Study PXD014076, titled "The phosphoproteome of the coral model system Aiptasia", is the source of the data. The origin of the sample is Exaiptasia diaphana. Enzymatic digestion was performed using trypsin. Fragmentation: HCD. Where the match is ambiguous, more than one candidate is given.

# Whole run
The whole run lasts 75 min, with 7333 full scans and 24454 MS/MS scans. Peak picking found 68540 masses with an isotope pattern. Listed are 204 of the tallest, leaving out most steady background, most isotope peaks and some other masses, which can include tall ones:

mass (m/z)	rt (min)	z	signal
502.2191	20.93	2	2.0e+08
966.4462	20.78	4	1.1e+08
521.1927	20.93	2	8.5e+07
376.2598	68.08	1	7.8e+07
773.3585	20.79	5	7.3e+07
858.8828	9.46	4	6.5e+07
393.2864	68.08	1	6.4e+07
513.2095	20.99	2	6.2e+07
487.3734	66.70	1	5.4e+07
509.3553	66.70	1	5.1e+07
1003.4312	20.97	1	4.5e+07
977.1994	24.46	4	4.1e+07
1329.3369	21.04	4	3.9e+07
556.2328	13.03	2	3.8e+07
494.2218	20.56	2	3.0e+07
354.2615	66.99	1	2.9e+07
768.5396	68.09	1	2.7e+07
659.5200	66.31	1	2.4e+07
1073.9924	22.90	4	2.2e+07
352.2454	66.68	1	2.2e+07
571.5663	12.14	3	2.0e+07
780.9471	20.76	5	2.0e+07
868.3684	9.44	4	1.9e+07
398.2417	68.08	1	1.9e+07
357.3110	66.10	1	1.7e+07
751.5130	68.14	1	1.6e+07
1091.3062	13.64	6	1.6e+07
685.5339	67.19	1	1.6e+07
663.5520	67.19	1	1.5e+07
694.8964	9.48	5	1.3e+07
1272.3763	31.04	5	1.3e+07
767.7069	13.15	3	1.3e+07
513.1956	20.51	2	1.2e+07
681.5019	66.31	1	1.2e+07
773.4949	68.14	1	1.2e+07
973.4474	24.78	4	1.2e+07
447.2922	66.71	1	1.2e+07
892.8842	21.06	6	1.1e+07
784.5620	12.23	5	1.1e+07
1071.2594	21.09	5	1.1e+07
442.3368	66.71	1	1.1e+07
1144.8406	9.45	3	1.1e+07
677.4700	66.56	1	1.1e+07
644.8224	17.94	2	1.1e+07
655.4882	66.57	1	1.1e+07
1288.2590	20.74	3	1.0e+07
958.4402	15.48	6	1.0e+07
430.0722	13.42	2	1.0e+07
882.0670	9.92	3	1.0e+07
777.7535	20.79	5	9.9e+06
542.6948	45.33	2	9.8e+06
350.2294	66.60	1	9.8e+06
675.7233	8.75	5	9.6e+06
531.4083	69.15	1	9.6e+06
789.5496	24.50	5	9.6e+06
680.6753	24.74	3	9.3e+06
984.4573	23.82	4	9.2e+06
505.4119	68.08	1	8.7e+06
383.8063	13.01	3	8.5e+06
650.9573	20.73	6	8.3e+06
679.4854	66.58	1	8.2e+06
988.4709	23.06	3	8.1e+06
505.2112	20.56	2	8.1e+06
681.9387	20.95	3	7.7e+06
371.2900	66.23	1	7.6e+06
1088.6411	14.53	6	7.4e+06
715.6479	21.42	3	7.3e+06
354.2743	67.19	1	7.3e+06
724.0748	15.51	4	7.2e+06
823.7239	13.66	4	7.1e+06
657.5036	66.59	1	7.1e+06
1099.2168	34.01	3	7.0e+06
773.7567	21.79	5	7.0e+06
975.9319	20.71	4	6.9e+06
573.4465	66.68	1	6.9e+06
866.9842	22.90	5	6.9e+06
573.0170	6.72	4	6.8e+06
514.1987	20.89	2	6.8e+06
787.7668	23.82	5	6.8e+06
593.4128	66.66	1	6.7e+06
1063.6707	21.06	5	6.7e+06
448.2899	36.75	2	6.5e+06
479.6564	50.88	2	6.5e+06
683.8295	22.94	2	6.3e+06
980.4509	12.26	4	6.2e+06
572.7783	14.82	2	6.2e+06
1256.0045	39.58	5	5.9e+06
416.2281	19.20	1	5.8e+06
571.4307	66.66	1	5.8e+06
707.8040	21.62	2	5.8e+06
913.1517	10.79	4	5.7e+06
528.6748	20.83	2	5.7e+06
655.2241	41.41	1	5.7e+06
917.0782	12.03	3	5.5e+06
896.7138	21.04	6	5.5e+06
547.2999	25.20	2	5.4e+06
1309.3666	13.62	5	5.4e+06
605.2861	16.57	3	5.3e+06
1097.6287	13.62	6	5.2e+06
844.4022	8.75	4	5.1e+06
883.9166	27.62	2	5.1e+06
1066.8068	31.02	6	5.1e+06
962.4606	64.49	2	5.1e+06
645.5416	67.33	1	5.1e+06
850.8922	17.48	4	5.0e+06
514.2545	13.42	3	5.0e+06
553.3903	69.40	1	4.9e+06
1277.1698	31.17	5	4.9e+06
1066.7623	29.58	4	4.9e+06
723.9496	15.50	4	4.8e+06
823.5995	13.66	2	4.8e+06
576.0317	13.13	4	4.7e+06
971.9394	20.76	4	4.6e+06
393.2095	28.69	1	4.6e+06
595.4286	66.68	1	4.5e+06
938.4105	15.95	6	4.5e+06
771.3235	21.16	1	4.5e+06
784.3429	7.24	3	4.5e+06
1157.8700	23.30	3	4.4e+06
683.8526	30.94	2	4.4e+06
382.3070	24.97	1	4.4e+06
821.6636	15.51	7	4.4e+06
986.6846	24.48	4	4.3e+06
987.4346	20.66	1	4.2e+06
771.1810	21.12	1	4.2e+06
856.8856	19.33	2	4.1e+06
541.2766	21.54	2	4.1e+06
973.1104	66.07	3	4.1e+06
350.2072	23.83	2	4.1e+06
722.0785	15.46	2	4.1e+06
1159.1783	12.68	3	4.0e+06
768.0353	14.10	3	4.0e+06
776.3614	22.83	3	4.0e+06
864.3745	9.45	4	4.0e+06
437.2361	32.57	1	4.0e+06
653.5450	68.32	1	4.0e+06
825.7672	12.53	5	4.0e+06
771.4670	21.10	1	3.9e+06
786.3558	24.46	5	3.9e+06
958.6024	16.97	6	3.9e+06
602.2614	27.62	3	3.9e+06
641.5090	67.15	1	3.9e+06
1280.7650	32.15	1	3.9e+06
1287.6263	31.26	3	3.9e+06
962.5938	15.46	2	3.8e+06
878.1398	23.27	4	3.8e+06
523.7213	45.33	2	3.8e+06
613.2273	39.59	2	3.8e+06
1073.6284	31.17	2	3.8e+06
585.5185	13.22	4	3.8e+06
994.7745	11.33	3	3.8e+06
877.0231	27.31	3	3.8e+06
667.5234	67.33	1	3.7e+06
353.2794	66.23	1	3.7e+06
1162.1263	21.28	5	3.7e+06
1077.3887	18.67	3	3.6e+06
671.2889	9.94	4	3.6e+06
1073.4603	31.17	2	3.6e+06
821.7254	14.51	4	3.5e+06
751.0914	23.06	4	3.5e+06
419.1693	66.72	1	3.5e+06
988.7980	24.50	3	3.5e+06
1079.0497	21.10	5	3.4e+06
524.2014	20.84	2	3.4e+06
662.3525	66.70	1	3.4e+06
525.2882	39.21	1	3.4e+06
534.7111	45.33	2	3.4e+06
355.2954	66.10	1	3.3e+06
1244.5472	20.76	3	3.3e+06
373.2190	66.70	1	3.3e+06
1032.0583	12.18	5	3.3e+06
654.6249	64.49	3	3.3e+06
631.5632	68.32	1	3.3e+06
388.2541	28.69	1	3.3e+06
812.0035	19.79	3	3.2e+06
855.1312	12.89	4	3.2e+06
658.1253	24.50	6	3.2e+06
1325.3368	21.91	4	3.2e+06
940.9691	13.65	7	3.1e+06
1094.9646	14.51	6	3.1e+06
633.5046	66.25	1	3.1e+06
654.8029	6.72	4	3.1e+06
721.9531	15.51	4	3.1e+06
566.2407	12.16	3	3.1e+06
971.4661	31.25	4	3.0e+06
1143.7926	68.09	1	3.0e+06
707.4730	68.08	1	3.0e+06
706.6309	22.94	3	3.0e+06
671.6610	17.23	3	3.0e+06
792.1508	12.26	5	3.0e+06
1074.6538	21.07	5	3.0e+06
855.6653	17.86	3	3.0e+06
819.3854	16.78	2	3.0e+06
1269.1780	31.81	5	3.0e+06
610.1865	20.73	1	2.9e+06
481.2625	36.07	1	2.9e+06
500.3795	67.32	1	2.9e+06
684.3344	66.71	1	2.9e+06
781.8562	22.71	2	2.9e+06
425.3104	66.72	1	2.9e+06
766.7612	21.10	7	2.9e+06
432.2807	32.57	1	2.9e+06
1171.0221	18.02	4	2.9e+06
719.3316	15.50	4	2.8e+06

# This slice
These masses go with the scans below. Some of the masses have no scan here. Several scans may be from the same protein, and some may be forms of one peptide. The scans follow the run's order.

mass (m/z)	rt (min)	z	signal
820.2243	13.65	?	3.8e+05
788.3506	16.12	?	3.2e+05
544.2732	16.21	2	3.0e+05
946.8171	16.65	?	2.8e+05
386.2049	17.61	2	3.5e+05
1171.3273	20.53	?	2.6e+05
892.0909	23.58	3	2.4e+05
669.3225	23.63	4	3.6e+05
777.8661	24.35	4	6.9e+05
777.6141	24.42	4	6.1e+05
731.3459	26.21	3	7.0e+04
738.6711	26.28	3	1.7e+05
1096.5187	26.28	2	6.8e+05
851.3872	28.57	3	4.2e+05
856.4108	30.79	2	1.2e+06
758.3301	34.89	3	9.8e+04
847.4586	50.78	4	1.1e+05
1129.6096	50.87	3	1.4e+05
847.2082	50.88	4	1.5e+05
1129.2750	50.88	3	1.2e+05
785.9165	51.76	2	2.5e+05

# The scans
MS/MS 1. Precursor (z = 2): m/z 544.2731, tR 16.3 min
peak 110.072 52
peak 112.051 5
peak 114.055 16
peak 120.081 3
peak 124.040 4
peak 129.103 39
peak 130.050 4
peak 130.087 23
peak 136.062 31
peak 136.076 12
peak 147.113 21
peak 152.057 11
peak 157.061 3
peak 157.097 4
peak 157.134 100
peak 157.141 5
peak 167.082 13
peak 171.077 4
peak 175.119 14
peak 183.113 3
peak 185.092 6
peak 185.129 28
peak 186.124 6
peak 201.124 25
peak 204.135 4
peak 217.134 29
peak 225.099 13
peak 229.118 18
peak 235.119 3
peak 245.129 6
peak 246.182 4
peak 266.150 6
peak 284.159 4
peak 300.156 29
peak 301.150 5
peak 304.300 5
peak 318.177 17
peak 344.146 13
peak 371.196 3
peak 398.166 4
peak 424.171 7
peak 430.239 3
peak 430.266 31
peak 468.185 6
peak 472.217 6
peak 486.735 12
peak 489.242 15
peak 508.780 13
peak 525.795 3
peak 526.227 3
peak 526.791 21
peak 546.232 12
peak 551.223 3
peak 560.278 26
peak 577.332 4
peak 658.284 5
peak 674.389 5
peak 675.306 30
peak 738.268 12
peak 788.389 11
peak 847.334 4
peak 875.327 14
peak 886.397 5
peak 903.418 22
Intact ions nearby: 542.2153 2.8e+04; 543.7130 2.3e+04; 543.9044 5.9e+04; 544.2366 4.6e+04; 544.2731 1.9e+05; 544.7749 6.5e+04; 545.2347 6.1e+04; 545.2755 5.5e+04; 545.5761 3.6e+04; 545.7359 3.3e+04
Putative peptide: AIDLDAGNNGK (prob. 99%)
From: Uncharacterized protein (A0A913X787)
Fragment assignments: 147.11 (y(1)) | 204.14 (y(2)) | 318.18 (y(3)) | 489.24 (y(5)) | 560.28 (y(6)) | 675.31 (y(7)) | 788.39 (y(8)) | 903.42 (y(9)) | 185.13 (b(2)) | 300.16 (b(3)) | 129.10 (y(1)-H2O) | 130.09 (y(1)-NH3) | 186.12 (y(2)-H2O) | 301.15 (y(3)-NH3) | 472.22 (y(5)-NH3) | 658.28 (y(7)-NH3) | 886.40 (y(9)-NH3) | 157.13 (a(2)) | 201.12 (int. ID-CO) | 229.12 (int. ID) | 344.15 (int. DLD)

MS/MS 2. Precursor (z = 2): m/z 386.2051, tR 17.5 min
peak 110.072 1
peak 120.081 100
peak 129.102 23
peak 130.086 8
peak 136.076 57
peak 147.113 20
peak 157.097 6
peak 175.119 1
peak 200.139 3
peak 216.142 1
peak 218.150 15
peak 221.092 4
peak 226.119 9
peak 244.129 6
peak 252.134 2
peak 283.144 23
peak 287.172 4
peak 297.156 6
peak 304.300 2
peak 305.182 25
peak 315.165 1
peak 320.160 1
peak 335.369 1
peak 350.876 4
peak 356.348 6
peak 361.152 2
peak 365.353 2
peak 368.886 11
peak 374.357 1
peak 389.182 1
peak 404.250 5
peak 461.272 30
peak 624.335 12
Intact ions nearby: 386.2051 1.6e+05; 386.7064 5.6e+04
Putative peptide: FYGVSAK (prob. 99%)
From: Calreticulin (A0A913X949)
Fragment assignments: 147.11 (y(1)) | 218.15 (y(2)) | 305.18 (y(3)) | 404.25 (y(4)) | 461.27 (y(5)) | 624.34 (y(6)) | 129.10 (y(1)-H2O) | 130.09 (y(1)-NH3) | 200.14 (y(2)-H2O) | 287.17 (y(3)-H2O) | 283.14 (a(2)) | 157.10 (int. GV) | 221.09 (int. YG) | 226.12 (int. GVS-H2O) | 244.13 (int. GVS) | 315.17 (int. GVSA) | 320.16 (int. YGV) | 120.08 (immonium F) | 136.08 (immonium Y)

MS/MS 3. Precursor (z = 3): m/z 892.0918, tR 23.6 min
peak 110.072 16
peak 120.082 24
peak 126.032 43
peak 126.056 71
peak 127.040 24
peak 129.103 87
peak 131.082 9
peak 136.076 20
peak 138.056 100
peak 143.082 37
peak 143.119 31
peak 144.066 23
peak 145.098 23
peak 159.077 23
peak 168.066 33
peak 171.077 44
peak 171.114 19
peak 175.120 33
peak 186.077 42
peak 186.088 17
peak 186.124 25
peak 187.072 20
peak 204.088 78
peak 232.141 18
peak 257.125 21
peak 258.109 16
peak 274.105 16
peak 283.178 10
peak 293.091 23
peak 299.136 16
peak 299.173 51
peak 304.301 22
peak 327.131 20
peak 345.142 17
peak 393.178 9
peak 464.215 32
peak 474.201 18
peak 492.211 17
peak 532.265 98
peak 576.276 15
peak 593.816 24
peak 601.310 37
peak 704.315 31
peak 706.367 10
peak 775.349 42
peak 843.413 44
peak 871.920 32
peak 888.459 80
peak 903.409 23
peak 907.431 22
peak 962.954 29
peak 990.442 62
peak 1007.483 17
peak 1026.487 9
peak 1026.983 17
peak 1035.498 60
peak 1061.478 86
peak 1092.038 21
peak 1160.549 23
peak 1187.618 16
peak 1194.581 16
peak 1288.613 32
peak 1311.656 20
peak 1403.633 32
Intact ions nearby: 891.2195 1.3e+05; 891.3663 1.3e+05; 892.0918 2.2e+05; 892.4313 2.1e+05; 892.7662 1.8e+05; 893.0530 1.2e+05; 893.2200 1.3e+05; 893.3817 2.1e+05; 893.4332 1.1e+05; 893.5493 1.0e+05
Putative peptide: ASEGFIGAQAGPGKDQVASQAGDHYGR (prob. 99%)
From: Calponin-homology (CH) domain-containing protein (A0A913YDV9)
Fragment assignments: 175.12 (y(1)) | 232.14 (y(2)) | 532.27 (y(4)) | 704.32 (y(6)) | 775.35 (y(7)) | 903.41 (y(8)) | 990.44 (y(9)) | 1061.48 (y(10)) | 1160.55 (y(11)) | 1288.61 (y(12)) | 1403.63 (y(13)) | 843.41 (y(16)^2) | 871.92 (y(17)^2) | 907.43 (y(18)^2) | 1035.50 (y(21)^2) | 1092.04 (y(22)^2) | 159.08 (b(2)) | 345.14 (b(4)) | 492.21 (b(5)) | 962.95 (y(19)-NH3^2) | 1026.49 (y(21)-H2O^2) | 1026.98 (y(21)-NH3^2) | 327.13 (b(4)-H2O) | 474.20 (b(5)-H2O) | 131.08 (a(2)) | 464.22 (a(5)) | 143.12 (int. IG-CO) | 171.11 (int. IG) | 186.12 (int. GK) | 187.07 (int. EG) | 257.13 (int. GAQ) | 274.11 (int. SEG) | 283.18 (int. PGK) | 299.17 (int. QVA) | 110.07 (immonium H) | 120.08 (immonium F) | 136.08 (immonium Y)

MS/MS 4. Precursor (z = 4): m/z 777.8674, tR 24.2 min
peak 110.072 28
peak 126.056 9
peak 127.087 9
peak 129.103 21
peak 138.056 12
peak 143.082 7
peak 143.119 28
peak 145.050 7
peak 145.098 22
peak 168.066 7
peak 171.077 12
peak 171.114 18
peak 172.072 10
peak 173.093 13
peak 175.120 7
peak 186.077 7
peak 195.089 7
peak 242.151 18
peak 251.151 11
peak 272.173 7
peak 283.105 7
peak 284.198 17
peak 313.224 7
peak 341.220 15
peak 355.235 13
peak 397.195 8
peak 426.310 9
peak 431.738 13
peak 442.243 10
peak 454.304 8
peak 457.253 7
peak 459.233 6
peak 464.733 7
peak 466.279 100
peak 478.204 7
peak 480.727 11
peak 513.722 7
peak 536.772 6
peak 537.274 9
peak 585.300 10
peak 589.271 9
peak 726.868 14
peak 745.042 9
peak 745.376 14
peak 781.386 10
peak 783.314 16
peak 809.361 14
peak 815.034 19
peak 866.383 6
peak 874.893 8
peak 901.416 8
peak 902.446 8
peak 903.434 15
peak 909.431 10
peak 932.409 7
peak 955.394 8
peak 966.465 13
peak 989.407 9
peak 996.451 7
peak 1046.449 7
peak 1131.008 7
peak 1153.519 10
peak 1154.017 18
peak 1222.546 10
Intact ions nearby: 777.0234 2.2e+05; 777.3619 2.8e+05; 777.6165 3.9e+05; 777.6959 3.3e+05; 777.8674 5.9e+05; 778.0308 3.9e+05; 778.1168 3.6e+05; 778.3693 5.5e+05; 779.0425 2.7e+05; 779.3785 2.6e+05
Putative peptide: LGIAVIHGEQKDDNFEEHDGRNS[Phospho]PPPR at M+1 (prob. 98%)
From: Ribose-phosphate pyrophosphokinase N-terminal domain-containing protein (A0A913YIG1)
Fragment assignments: 175.12 (y(1)) | 272.17 (y(2)) | 466.28 (y(4)) | 480.73 (y(8)^2) | 171.11 (b(2)) | 284.20 (b(3)) | 355.24 (b(4)) | 454.30 (b(5)) | 431.74 (y(8)-H3PO4^2) | 874.89 (y(15)-H3PO4^2) | 932.41 (y(16)-H3PO4^2) | 996.45 (y(17)-H3PO4^2) | 1153.52 (y(20)-H3PO4^2) | 143.12 (a(2)) | 426.31 (a(5)) | 242.15 (int. GIA) | 341.22 (int. GIAV) | 110.07 (immonium H) | 1154.02 (y(20)-H3PO4^2+i)

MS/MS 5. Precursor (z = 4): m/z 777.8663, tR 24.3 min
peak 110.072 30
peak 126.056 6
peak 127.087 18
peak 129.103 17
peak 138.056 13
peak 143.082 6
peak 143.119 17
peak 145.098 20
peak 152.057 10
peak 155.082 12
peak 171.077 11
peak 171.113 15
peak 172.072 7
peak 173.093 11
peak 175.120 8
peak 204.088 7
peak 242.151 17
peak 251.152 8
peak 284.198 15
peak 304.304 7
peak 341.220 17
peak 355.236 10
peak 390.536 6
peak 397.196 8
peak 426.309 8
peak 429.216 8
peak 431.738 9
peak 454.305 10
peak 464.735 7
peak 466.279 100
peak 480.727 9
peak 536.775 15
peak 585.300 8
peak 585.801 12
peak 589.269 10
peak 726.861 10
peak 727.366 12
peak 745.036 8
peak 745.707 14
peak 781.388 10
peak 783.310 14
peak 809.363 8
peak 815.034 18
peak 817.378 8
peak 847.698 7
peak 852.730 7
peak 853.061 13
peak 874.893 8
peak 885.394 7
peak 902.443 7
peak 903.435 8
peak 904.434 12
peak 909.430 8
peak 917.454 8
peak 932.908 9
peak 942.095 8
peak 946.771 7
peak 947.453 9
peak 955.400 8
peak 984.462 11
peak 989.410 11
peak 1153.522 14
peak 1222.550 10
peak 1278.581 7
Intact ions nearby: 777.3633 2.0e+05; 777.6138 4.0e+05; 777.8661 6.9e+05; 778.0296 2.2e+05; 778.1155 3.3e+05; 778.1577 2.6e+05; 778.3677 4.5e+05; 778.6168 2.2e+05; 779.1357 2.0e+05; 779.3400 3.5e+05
Putative peptide: LGIAVIHGEQKDDNFEEHDGRNS[Phospho]PPPR at M+1 (prob. 90%)
From: Ribose-phosphate pyrophosphokinase N-terminal domain-containing protein (A0A913YIG1)
Fragment assignments: 175.12 (y(1)) | 466.28 (y(4)) | 480.73 (y(8)^2) | 847.70 (y(21)^3) | 885.39 (y(22)^3) | 942.10 (y(24)^3) | 171.11 (b(2)) | 284.20 (b(3)) | 355.24 (b(4)) | 454.31 (b(5)) | 431.74 (y(8)-H3PO4^2) | 817.38 (y(14)-H3PO4^2) | 874.89 (y(15)-H3PO4^2) | 1153.52 (y(20)-H3PO4^2) | 1278.58 (y(22)-H3PO4^2) | 143.12 (a(2)) | 426.31 (a(5)) | 242.15 (int. GIA) | 341.22 (int. GIAV) | 110.07 (immonium H)

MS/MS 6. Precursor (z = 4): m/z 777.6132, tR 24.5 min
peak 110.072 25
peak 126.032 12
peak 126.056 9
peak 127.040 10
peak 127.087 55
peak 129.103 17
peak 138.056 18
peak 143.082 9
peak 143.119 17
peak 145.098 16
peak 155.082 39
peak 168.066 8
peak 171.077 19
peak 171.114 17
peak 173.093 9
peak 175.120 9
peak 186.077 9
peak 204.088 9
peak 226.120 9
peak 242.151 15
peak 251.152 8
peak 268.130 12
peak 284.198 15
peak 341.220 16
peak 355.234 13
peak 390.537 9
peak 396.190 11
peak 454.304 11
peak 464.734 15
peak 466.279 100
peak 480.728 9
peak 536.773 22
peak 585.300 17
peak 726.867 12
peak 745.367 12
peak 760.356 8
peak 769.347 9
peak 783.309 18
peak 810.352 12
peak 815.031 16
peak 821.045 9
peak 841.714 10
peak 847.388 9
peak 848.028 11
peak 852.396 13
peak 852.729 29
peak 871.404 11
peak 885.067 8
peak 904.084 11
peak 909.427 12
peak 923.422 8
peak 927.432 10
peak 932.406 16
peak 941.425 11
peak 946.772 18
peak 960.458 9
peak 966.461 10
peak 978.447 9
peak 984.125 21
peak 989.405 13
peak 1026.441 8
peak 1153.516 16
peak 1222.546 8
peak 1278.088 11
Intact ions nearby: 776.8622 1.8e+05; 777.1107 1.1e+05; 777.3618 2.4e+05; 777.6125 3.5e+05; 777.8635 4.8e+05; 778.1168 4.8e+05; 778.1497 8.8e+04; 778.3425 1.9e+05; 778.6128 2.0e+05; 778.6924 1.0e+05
Putative peptide: LGIAVIHGEQKDDNFEEHDGRNS[Phospho]PPPR (prob. 90%)
From: Ribose-phosphate pyrophosphokinase N-terminal domain-containing protein (A0A913YIG1)
Fragment assignments: 175.12 (y(1)) | 466.28 (y(4)) | 480.73 (y(8)^2) | 171.11 (b(2)) | 284.20 (b(3)) | 355.23 (b(4)) | 454.30 (b(5)) | 978.45 (b(26)^3) | 760.36 (y(13)-H3PO4^2) | 932.41 (y(16)-H3PO4^2) | 1153.52 (y(20)-H3PO4^2) | 143.12 (a(2)) | 242.15 (int. GIA) | 341.22 (int. GIAV) | 110.07 (immonium H)

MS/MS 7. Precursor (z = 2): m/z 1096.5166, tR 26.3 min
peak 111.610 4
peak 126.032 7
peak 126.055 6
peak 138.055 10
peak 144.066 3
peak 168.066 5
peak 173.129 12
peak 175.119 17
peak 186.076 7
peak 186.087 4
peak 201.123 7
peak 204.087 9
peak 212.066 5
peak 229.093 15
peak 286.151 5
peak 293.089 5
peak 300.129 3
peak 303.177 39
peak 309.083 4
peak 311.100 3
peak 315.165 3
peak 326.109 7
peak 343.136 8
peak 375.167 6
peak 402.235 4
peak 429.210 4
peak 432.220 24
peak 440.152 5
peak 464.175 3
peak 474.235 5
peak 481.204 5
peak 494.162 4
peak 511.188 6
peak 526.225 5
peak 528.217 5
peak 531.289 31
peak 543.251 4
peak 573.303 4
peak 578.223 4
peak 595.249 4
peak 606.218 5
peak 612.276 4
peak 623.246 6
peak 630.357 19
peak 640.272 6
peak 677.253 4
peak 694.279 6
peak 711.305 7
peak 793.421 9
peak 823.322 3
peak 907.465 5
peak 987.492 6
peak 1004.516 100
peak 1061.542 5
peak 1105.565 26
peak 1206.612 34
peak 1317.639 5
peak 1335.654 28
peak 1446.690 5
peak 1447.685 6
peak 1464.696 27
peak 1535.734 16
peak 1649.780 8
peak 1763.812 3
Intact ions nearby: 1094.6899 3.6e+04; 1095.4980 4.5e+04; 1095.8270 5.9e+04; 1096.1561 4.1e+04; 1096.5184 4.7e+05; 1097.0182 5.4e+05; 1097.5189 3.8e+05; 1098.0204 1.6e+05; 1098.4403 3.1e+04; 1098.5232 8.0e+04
Putative peptide: SLNNNNAEETTPNYVVEQR (prob. 99%)
From: Uncharacterized protein (A0A913XKE9)
Fragment assignments: 175.12 (y(1)) | 303.18 (y(2)) | 432.22 (y(3)) | 531.29 (y(4)) | 630.36 (y(5)) | 793.42 (y(6)) | 907.47 (y(7)) | 1004.52 (y(8)) | 1105.57 (y(9)) | 1206.61 (y(10)) | 1335.65 (y(11)) | 1464.70 (y(12)) | 1535.73 (y(13)) | 1649.78 (y(14)) | 1763.81 (y(15)) | 201.12 (b(2)) | 315.17 (b(3)) | 429.21 (b(4)) | 543.25 (b(5)) | 286.15 (y(2)-NH3) | 987.49 (y(8)-NH3) | 1317.64 (y(11)-H2O) | 1446.69 (y(12)-H2O) | 526.23 (b(5)-NH3) | 640.27 (b(6)-NH3) | 711.31 (b(7)-NH3) | 173.13 (a(2)) | 186.09 (int. NA) | 229.09 (int. NN) | 300.13 (int. NNA) | 343.14 (int. NNN) | 375.17 (int. PNY) | 474.24 (int. PNYV) | 573.30 (int. PNYVV) | 1447.69 (y(12)-H2O+i)

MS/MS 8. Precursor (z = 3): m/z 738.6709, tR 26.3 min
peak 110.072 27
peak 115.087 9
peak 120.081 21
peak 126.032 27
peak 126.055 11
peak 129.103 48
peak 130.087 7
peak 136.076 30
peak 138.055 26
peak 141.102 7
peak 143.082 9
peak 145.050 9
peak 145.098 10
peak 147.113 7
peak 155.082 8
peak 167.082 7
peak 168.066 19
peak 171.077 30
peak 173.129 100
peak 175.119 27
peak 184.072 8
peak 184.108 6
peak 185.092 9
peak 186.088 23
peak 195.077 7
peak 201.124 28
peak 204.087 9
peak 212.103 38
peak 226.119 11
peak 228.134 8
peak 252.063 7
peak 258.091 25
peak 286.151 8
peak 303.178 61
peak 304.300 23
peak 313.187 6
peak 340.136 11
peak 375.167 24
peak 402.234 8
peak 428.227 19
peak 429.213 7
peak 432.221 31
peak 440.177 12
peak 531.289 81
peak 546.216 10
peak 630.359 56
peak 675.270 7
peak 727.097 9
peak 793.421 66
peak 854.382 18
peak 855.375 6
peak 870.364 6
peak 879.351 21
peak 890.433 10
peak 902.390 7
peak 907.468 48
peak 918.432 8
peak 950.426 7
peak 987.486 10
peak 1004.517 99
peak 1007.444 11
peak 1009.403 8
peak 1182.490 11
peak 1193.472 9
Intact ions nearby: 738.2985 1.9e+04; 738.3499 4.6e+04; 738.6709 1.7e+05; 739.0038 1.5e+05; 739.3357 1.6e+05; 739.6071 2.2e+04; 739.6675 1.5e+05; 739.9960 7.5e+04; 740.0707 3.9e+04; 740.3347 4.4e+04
Against scan 7, this peptide measures about 21.97 Da heavier. Recurring here: that scan's y(1), y(2), y(3), y(4), y(5), y(6), y(7) and y(8).
Putative peptide: SLNNNNAEETTPNYVVEQR plus a sodium ion in place of a proton (+21.982 Da), site not determined (prob. 90%)
From: Uncharacterized protein (A0A913XKE9)
Fragment assignments: 175.12 (y(1)) | 303.18 (y(2)) | 432.22 (y(3)) | 531.29 (y(4)) | 630.36 (y(5)) | 793.42 (y(6)) | 907.47 (y(7)) | 1004.52 (y(8)) | 950.43 (y(16)^2) | 1007.44 (y(17)^2) | 201.12 (b(2)) | 429.21 (b(4)) | 879.35 (b(8)) | 286.15 (y(2)-NH3) | 890.43 (y(7)-NH3) | 987.49 (y(8)-NH3) | 1193.47 (b(11)-NH3) | 173.13 (a(2)) | 184.11 (int. PN-CO) | 186.09 (int. NA) | 212.10 (int. PN) | 228.13 (int. LN) | 375.17 (int. PNY) | 136.08 (immonium Y)

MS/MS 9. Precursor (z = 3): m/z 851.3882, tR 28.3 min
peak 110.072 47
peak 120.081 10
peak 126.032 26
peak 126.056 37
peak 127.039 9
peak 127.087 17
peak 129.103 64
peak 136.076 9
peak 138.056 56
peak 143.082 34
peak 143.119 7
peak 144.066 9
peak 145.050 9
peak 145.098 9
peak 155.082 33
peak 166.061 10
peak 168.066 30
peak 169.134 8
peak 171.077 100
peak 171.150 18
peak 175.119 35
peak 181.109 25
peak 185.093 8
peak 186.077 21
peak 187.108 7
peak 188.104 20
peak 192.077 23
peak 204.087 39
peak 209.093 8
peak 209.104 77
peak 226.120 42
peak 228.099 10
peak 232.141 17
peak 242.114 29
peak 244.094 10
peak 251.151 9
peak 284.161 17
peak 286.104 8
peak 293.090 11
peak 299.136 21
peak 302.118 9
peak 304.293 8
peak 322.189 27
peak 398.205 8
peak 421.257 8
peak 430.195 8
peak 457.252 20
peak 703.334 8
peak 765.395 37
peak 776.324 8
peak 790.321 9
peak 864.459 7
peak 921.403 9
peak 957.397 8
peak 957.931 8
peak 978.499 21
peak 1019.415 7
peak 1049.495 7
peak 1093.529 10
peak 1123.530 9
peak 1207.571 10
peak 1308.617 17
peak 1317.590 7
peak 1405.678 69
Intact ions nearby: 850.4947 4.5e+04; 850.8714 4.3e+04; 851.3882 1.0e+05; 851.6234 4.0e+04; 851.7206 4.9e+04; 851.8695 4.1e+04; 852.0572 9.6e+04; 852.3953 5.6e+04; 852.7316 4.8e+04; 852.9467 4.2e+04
Putative peptide: AHLSS[Phospho]DDVNKPTNDNVTNEVFR (prob. 50%); alternatively AHLS[Phospho]SDDVNKPTNDNVTNEVFR (prob. 50%)
Positional isomers that this scan does not fully resolve.
From: Probable RNA polymerase II nuclear localization protein SLC7A6OS (A0A913WRV9)
Fragment assignments, taking the likeliest candidate: 175.12 (y(1)) | 421.26 (y(3)) | 765.40 (y(6)) | 864.46 (y(7)) | 978.50 (y(8)) | 1093.53 (y(9)) | 1207.57 (y(10)) | 1308.62 (y(11)) | 1405.68 (y(12)) | 703.33 (y(12)^2) | 209.10 (b(2)) | 322.19 (b(3)) | 1123.53 (y(20)-H3PO4^2) | 921.40 (b(9)-H3PO4) | 1049.50 (b(10)-H3PO4) | 181.11 (a(2)) | 430.20 (int. DNVT) | 110.07 (immonium H) | 120.08 (immonium F)

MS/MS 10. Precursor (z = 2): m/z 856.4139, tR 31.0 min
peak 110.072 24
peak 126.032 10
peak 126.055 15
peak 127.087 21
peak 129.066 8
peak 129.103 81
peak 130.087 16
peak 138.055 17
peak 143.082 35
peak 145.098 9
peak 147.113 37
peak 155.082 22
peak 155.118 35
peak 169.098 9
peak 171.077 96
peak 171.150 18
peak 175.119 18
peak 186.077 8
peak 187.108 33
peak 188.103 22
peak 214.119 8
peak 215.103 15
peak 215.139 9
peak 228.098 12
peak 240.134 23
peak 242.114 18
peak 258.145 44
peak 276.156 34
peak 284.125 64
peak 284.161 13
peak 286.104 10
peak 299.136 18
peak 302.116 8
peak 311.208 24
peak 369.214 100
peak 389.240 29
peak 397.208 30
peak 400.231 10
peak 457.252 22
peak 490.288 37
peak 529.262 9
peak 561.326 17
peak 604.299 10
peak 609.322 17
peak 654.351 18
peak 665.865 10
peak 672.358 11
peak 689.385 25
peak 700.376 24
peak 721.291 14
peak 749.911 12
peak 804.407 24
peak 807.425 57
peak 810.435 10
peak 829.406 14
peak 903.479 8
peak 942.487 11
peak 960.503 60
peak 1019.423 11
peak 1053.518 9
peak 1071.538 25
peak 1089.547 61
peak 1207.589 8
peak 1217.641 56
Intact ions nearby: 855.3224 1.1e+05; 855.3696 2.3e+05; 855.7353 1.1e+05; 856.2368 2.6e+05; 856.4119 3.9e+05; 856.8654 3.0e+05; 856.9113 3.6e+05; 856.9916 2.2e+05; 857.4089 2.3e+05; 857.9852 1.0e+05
Putative peptide: DVS[Phospho]IKEGVDQATLEK (prob. 99%)
From: Oxysterol-binding protein (A0A913Y3H2)
Fragment assignments: 147.11 (y(1)) | 276.16 (y(2)) | 389.24 (y(3)) | 490.29 (y(4)) | 561.33 (y(5)) | 689.39 (y(6)) | 804.41 (y(7)) | 903.48 (y(8)) | 960.50 (y(9)) | 1089.55 (y(10)) | 1217.64 (y(11)) | 609.32 (y(11)^2) | 665.87 (y(12)^2) | 215.10 (b(2)) | 129.10 (y(1)-H2O) | 130.09 (y(1)-NH3) | 258.15 (y(2)-H2O) | 672.36 (y(6)-NH3) | 942.49 (y(9)-H2O) | 1071.54 (y(10)-H2O) | 700.38 (y(13)-H3PO4^2) | 749.91 (y(14)-H3PO4^2) | 284.13 (b(3)-H3PO4) | 397.21 (b(4)-H3PO4) | 654.35 (b(6)-H3PO4) | 810.44 (b(8)-H3PO4) | 1053.52 (b(10)-H3PO4) | 187.11 (a(2)) | 807.43 (parent-H3PO4^2) | 215.14 (int. TL)

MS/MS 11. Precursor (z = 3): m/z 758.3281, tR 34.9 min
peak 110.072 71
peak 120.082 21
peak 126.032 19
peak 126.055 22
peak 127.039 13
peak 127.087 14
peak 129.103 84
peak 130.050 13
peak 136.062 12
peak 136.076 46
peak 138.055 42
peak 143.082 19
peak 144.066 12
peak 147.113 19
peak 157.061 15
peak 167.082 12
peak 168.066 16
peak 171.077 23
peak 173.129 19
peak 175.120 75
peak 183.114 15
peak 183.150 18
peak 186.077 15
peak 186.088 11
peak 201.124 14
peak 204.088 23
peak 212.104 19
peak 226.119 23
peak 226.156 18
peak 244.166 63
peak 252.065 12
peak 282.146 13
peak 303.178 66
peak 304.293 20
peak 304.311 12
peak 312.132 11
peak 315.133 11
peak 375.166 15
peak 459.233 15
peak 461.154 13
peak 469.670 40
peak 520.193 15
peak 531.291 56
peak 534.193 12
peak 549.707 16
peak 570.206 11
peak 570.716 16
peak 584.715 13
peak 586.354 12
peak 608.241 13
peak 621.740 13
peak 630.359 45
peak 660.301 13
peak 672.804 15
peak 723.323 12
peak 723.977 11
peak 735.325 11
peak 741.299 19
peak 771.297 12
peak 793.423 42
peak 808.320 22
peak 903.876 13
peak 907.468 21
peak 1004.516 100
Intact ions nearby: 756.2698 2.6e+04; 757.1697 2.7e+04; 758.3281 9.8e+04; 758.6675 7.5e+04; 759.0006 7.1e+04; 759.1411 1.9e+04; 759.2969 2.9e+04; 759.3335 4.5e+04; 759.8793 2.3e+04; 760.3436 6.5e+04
Putative peptide: SLNNN[Deamidated]NAEET[Phospho]TPNYVVEQR (prob. 20%); alternatively SLNN[Deamidated]NNAEET[Phospho]TPNYVVEQR (prob. 20%); alternatively SLNNNN[Deamidated]AEET[Phospho]TPNYVVEQR (prob. 20%); alternatively SLN[Deamidated]NNNAEET[Phospho]TPNYVVEQR (prob. 15%)
From: Uncharacterized protein (A0A913XKE9)
Fragment assignments, taking the likeliest candidate: 175.12 (y(1)) | 303.18 (y(2)) | 531.29 (y(4)) | 630.36 (y(5)) | 793.42 (y(6)) | 907.47 (y(7)) | 1004.52 (y(8)) | 201.12 (b(2)) | 183.11 (b(2)-H2O) | 173.13 (a(2)) | 315.13 (int. NAE) | 375.17 (int. PNY) | 136.08 (immonium Y)

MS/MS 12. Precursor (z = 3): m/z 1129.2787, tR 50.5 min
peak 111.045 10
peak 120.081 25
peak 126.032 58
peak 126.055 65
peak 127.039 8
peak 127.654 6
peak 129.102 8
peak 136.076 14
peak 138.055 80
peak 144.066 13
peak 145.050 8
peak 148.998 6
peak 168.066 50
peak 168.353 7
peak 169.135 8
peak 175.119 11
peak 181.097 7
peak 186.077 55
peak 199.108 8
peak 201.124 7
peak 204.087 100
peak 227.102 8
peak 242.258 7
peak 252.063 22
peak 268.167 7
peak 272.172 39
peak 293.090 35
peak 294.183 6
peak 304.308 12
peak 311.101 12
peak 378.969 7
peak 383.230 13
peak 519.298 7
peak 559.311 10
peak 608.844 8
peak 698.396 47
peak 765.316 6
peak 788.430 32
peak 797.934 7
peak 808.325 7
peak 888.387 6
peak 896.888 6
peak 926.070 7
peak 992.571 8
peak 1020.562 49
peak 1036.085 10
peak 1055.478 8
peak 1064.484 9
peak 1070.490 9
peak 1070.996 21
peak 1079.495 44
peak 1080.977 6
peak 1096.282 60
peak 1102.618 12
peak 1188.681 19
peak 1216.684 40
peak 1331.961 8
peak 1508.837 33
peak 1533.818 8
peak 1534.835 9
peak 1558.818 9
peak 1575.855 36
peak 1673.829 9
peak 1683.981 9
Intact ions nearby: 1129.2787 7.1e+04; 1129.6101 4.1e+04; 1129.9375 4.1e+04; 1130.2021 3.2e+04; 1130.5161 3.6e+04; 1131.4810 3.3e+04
Putative peptide: RQQITAPPQPVPTIAIPEVTEEIPARLS[Phospho]PR at M+1 (prob. 60%)
From: PDZ domain-containing protein (A0A913YDA3), if the peptide is right
Fragment assignments: 175.12 (y(1)) | 272.17 (y(2)) | 1673.83 (y(14)) | 698.40 (b(6)) | 1020.56 (b(9)) | 559.31 (b(10)^2) | 1216.68 (b(11)) | 608.84 (b(11)^2) | 1575.86 (y(14)-H3PO4) | 788.43 (y(14)-H3PO4^2) | 1036.09 (y(19)-H3PO4^2) | 992.57 (a(9)) | 1188.68 (a(11)) | 1096.28 (parent-H3PO4^3) | 294.18 (int. PVP) | 383.23 (int. ITAP)

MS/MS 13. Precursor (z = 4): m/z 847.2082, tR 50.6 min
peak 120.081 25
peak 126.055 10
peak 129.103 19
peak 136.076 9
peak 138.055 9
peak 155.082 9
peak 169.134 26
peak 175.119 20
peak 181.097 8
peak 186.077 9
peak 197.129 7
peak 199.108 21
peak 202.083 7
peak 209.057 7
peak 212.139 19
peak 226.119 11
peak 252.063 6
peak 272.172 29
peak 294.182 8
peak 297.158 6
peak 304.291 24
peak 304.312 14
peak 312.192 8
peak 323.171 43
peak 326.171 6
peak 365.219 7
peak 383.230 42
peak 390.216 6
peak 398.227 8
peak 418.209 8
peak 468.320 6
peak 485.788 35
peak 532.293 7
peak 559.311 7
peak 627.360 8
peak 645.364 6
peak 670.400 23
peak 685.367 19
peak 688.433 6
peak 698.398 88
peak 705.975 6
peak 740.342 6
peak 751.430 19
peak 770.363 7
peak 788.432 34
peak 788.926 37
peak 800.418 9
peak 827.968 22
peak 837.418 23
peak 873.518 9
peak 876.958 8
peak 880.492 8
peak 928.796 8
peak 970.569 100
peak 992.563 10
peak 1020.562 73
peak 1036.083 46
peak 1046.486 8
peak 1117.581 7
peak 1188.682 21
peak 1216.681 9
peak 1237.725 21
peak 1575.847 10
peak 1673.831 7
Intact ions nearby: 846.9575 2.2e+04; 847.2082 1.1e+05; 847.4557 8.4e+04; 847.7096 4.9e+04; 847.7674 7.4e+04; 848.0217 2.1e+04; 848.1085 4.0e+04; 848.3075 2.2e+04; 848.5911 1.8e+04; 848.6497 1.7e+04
Putative peptide: RQQITAPPQPVPTIAIPEVTEEIPARLS[Phospho]PR at M+1 (prob. 70%); alternatively RQQITAPPQPVPTIAIPEVT[Phospho]EEIPARLSPR at M+1 (prob. 20%)
Positional isomers that this scan does not fully resolve.
From: PDZ domain-containing protein (A0A913YDA3)
Fragment assignments, taking the likeliest candidate: 175.12 (y(1)) | 272.17 (y(2)) | 1673.83 (y(14)) | 837.42 (y(14)^2) | 627.36 (b(5)) | 698.40 (b(6)) | 398.23 (b(7)^2) | 1020.56 (b(9)) | 559.31 (b(10)^2) | 1216.68 (b(11)) | 1575.85 (y(14)-H3PO4) | 788.43 (y(14)-H3PO4^2) | 880.49 (y(16)-H3PO4^2) | 1036.08 (y(19)-H3PO4^2) | 670.40 (a(6)) | 992.56 (a(9)) | 1188.68 (a(11)) | 294.18 (int. PVP) | 312.19 (int. PTI) | 323.17 (int. PPQ) | 326.17 (int. PEV) | 383.23 (int. ITAP) | 788.93 (y(14)-H3PO4^2+i)

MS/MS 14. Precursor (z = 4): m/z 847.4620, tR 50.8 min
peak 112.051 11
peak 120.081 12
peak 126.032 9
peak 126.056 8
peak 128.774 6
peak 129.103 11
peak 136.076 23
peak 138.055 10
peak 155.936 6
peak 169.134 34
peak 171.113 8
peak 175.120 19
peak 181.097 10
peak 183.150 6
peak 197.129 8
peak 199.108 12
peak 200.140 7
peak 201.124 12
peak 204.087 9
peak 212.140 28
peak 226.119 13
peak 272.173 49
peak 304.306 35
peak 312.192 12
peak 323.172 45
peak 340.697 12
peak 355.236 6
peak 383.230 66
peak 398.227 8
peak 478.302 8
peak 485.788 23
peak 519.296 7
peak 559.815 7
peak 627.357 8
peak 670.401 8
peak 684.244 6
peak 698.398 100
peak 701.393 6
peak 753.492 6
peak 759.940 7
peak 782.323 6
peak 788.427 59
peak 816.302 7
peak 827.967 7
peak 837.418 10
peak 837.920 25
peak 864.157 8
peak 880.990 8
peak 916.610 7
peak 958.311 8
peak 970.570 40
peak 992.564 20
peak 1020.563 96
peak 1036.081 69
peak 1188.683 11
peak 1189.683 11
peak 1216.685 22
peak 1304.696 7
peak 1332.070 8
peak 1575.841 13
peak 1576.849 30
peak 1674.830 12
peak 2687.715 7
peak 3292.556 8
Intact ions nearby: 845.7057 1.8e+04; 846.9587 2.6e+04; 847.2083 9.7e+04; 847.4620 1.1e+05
Putative peptide: RQQITAPPQPVPTIAIPEVTEEIPARLS[Phospho]PR at M+2 (prob. 80%); alternatively RQQITAPPQPVPTIAIPEVT[Phospho]EEIPARLSPR at M+2 (prob. 10%)
Positional isomers that this scan does not fully resolve.
From: PDZ domain-containing protein (A0A913YDA3)
Fragment assignments, taking the likeliest candidate: 175.12 (y(1)) | 272.17 (y(2)) | 837.42 (y(14)^2) | 627.36 (b(5)) | 698.40 (b(6)) | 398.23 (b(7)^2) | 1020.56 (b(9)) | 1216.69 (b(11)) | 788.43 (y(14)-H3PO4^2) | 1036.08 (y(19)-H3PO4^2) | 340.70 (b(6)-H2O^2) | 670.40 (a(6)) | 992.56 (a(9)) | 1188.68 (a(11)) | 312.19 (int. PTI) | 323.17 (int. PPQ) | 383.23 (int. ITAP) | 519.30 (int. PPQPV) | 837.92 (y(14)^2+i) | 1189.68 (a(11)+i)

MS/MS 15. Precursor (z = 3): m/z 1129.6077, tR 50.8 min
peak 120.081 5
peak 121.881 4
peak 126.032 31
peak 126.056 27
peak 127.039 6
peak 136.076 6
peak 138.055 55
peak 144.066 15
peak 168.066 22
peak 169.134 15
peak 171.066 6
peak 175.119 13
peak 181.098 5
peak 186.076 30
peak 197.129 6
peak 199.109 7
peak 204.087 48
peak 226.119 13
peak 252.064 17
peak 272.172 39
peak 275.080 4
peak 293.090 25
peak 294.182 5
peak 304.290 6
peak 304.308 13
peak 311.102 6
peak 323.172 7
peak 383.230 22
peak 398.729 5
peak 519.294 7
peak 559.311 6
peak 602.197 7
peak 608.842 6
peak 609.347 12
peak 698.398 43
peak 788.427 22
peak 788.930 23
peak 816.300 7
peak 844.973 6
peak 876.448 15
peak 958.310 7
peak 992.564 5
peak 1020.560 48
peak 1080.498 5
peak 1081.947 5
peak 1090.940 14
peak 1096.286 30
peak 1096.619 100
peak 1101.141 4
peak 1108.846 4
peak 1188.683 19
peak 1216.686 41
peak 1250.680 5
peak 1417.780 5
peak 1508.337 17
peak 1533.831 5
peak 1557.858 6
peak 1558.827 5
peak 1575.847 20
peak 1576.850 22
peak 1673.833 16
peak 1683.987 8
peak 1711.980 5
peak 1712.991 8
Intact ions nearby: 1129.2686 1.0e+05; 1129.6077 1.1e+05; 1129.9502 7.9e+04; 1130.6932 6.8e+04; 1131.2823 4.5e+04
Putative peptide: RQQITAPPQPVPTIAIPEVTEEIPARLS[Phospho]PR at M+2 (prob. 90%)
From: PDZ domain-containing protein (A0A913YDA3)
Fragment assignments: 175.12 (y(1)) | 272.17 (y(2)) | 876.45 (y(7)) | 1673.83 (y(14)) | 698.40 (b(6)) | 1020.56 (b(9)) | 559.31 (b(10)^2) | 1216.69 (b(11)) | 608.84 (b(11)^2) | 1711.98 (b(16)) | 1250.68 (y(11)-H3PO4) | 1575.85 (y(14)-H3PO4) | 788.43 (y(14)-H3PO4^2) | 844.97 (y(15)-H3PO4^2) | 609.35 (b(5)-H2O) | 1508.34 (b(28)-H3PO4^2) | 992.56 (a(9)) | 1188.68 (a(11)) | 1683.99 (a(16)) | 1096.29 (parent-H3PO4^3) | 294.18 (int. PVP) | 323.17 (int. PPQ) | 383.23 (int. ITAP) | 519.29 (int. PPQPV) | 788.93 (y(14)-H3PO4^2+i) | 1096.62 (parent-H3PO4^3+i) | 1576.85 (y(14)-H3PO4+i) | 1712.99 (b(16)+i)

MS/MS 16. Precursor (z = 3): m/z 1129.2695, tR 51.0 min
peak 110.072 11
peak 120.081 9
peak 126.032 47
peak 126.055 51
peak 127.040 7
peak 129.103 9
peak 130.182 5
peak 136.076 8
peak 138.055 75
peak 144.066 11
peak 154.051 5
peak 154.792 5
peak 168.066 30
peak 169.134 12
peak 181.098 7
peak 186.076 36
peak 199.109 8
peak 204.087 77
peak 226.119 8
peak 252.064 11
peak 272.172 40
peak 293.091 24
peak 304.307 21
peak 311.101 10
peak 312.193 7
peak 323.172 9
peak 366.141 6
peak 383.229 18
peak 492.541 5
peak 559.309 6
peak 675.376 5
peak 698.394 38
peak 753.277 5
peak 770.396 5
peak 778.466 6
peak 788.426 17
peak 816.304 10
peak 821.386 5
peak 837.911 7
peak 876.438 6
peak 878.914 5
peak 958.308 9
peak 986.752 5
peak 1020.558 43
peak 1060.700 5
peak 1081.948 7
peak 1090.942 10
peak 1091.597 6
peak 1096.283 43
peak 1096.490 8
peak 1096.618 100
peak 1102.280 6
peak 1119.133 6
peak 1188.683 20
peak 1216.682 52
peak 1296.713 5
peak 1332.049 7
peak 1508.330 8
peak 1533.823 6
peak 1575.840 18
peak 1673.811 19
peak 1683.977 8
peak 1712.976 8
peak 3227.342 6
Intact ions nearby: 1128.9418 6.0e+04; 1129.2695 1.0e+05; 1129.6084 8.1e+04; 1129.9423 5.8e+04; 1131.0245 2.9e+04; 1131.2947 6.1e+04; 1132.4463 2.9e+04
Putative peptide: RQQITAPPQPVPTIAIPEVTEEIPARLS[Phospho]PR at M+1 (prob. 90%)
From: PDZ domain-containing protein (A0A913YDA3)
Fragment assignments: 272.17 (y(2)) | 876.44 (y(7)) | 1673.81 (y(14)) | 698.39 (b(6)) | 1020.56 (b(9)) | 559.31 (b(10)^2) | 1216.68 (b(11)) | 778.47 (y(7)-H3PO4) | 675.38 (y(12)-H3PO4^2) | 1575.84 (y(14)-H3PO4) | 788.43 (y(14)-H3PO4^2) | 1296.71 (b(12)-NH3) | 1508.33 (b(28)-H3PO4^2) | 1188.68 (a(11)) | 1096.28 (parent-H3PO4^3) | 312.19 (int. PTI) | 323.17 (int. PPQ) | 383.23 (int. ITAP) | 1096.62 (parent-H3PO4^3+i)

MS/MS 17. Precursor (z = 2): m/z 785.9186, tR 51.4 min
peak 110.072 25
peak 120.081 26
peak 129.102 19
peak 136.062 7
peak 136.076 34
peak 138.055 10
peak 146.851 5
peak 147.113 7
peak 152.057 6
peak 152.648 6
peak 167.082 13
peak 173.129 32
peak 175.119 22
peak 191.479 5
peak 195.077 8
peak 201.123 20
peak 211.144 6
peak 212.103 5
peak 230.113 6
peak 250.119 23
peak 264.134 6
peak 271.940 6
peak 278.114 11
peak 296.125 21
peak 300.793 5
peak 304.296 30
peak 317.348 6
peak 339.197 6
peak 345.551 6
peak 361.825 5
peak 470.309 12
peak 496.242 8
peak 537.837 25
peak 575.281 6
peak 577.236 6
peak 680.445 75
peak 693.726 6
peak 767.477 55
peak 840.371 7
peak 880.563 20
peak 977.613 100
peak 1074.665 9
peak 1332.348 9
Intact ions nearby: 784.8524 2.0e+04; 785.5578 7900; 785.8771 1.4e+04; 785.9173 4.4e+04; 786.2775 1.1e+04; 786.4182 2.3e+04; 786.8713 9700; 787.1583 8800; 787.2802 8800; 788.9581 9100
Putative peptide: SLES[Phospho]PPLSPLPVVR (prob. 99%)
From: Retinoblastoma-like protein 1 (A0A913WS50)
Fragment assignments: 175.12 (y(1)) | 470.31 (y(4)) | 680.45 (y(6)) | 767.48 (y(7)) | 880.56 (y(8)) | 977.61 (y(9)) | 1074.67 (y(10)) | 537.84 (y(10)^2) | 201.12 (b(2)) | 496.24 (b(5)-H3PO4) | 173.13 (a(2)) | 211.14 (int. PL)

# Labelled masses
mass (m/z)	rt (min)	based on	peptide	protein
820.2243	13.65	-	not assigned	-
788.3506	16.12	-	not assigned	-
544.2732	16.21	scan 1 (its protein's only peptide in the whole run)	AIDLDAGNNGK	Uncharacterized protein (A0A913X787) (rests on one peptide)
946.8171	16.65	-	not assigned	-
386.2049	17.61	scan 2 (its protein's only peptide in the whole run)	FYGVSAK	Calreticulin (A0A913X949) (rests on one peptide)
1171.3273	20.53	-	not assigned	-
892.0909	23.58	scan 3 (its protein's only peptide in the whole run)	ASEGFIGAQAGPGKDQVASQAGDHYGR	Calponin-homology (CH) domain-containing protein (A0A913YDV9) (rests on one peptide)
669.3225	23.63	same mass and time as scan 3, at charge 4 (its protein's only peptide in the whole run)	ASEGFIGAQAGPGKDQVASQAGDHYGR	Calponin-homology (CH) domain-containing protein (A0A913YDV9) (rests on one peptide)
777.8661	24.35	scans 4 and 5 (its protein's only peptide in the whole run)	LGIAVIHGEQKDDNFEEHDGRNS[Phospho]PPPR at M+1	Ribose-phosphate pyrophosphokinase N-terminal domain-containing protein (A0A913YIG1) (rests on one peptide)
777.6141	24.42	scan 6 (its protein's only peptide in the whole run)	LGIAVIHGEQKDDNFEEHDGRNS[Phospho]PPPR	Ribose-phosphate pyrophosphokinase N-terminal domain-containing protein (A0A913YIG1) (rests on one peptide)
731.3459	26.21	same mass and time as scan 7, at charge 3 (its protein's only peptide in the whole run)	SLNNNNAEETTPNYVVEQR	Uncharacterized protein (A0A913XKE9) (rests on one peptide)
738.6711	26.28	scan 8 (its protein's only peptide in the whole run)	SLNNNNAEETTPNYVVEQR plus a sodium ion in place of a proton (+21.982 Da), site not determined	Uncharacterized protein (A0A913XKE9) (rests on one peptide)
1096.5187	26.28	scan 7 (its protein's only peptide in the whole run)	SLNNNNAEETTPNYVVEQR	Uncharacterized protein (A0A913XKE9) (rests on one peptide)
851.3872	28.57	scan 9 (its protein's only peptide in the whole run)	AHLSS[Phospho]DDVNKPTNDNVTNEVFR (site uncertain)	Probable RNA polymerase II nuclear localization protein SLC7A6OS (A0A913WRV9) (rests on one peptide)
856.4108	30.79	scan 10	DVS[Phospho]IKEGVDQATLEK	Oxysterol-binding protein (A0A913Y3H2)
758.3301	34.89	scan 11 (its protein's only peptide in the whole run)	SLNNN[Deamidated]NAEET[Phospho]TPNYVVEQR (uncertain)	Uncharacterized protein (A0A913XKE9) (rests on one peptide)
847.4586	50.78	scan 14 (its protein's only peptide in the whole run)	RQQITAPPQPVPTIAIPEVTEEIPARLS[Phospho]PR at M+2 (site uncertain)	PDZ domain-containing protein (A0A913YDA3) (rests on one peptide)
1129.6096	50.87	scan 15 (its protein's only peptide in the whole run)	RQQITAPPQPVPTIAIPEVTEEIPARLS[Phospho]PR at M+2	PDZ domain-containing protein (A0A913YDA3) (rests on one peptide)
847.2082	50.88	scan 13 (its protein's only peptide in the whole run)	RQQITAPPQPVPTIAIPEVTEEIPARLS[Phospho]PR at M+1 (site uncertain)	PDZ domain-containing protein (A0A913YDA3) (rests on one peptide)
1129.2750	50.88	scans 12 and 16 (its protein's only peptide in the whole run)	RQQITAPPQPVPTIAIPEVTEEIPARLS[Phospho]PR at M+1	PDZ domain-containing protein (A0A913YDA3) (rests on one peptide)
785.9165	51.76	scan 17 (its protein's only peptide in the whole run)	SLES[Phospho]PPLSPLPVVR	Retinoblastoma-like protein 1 (A0A913WS50) (rests on one peptide)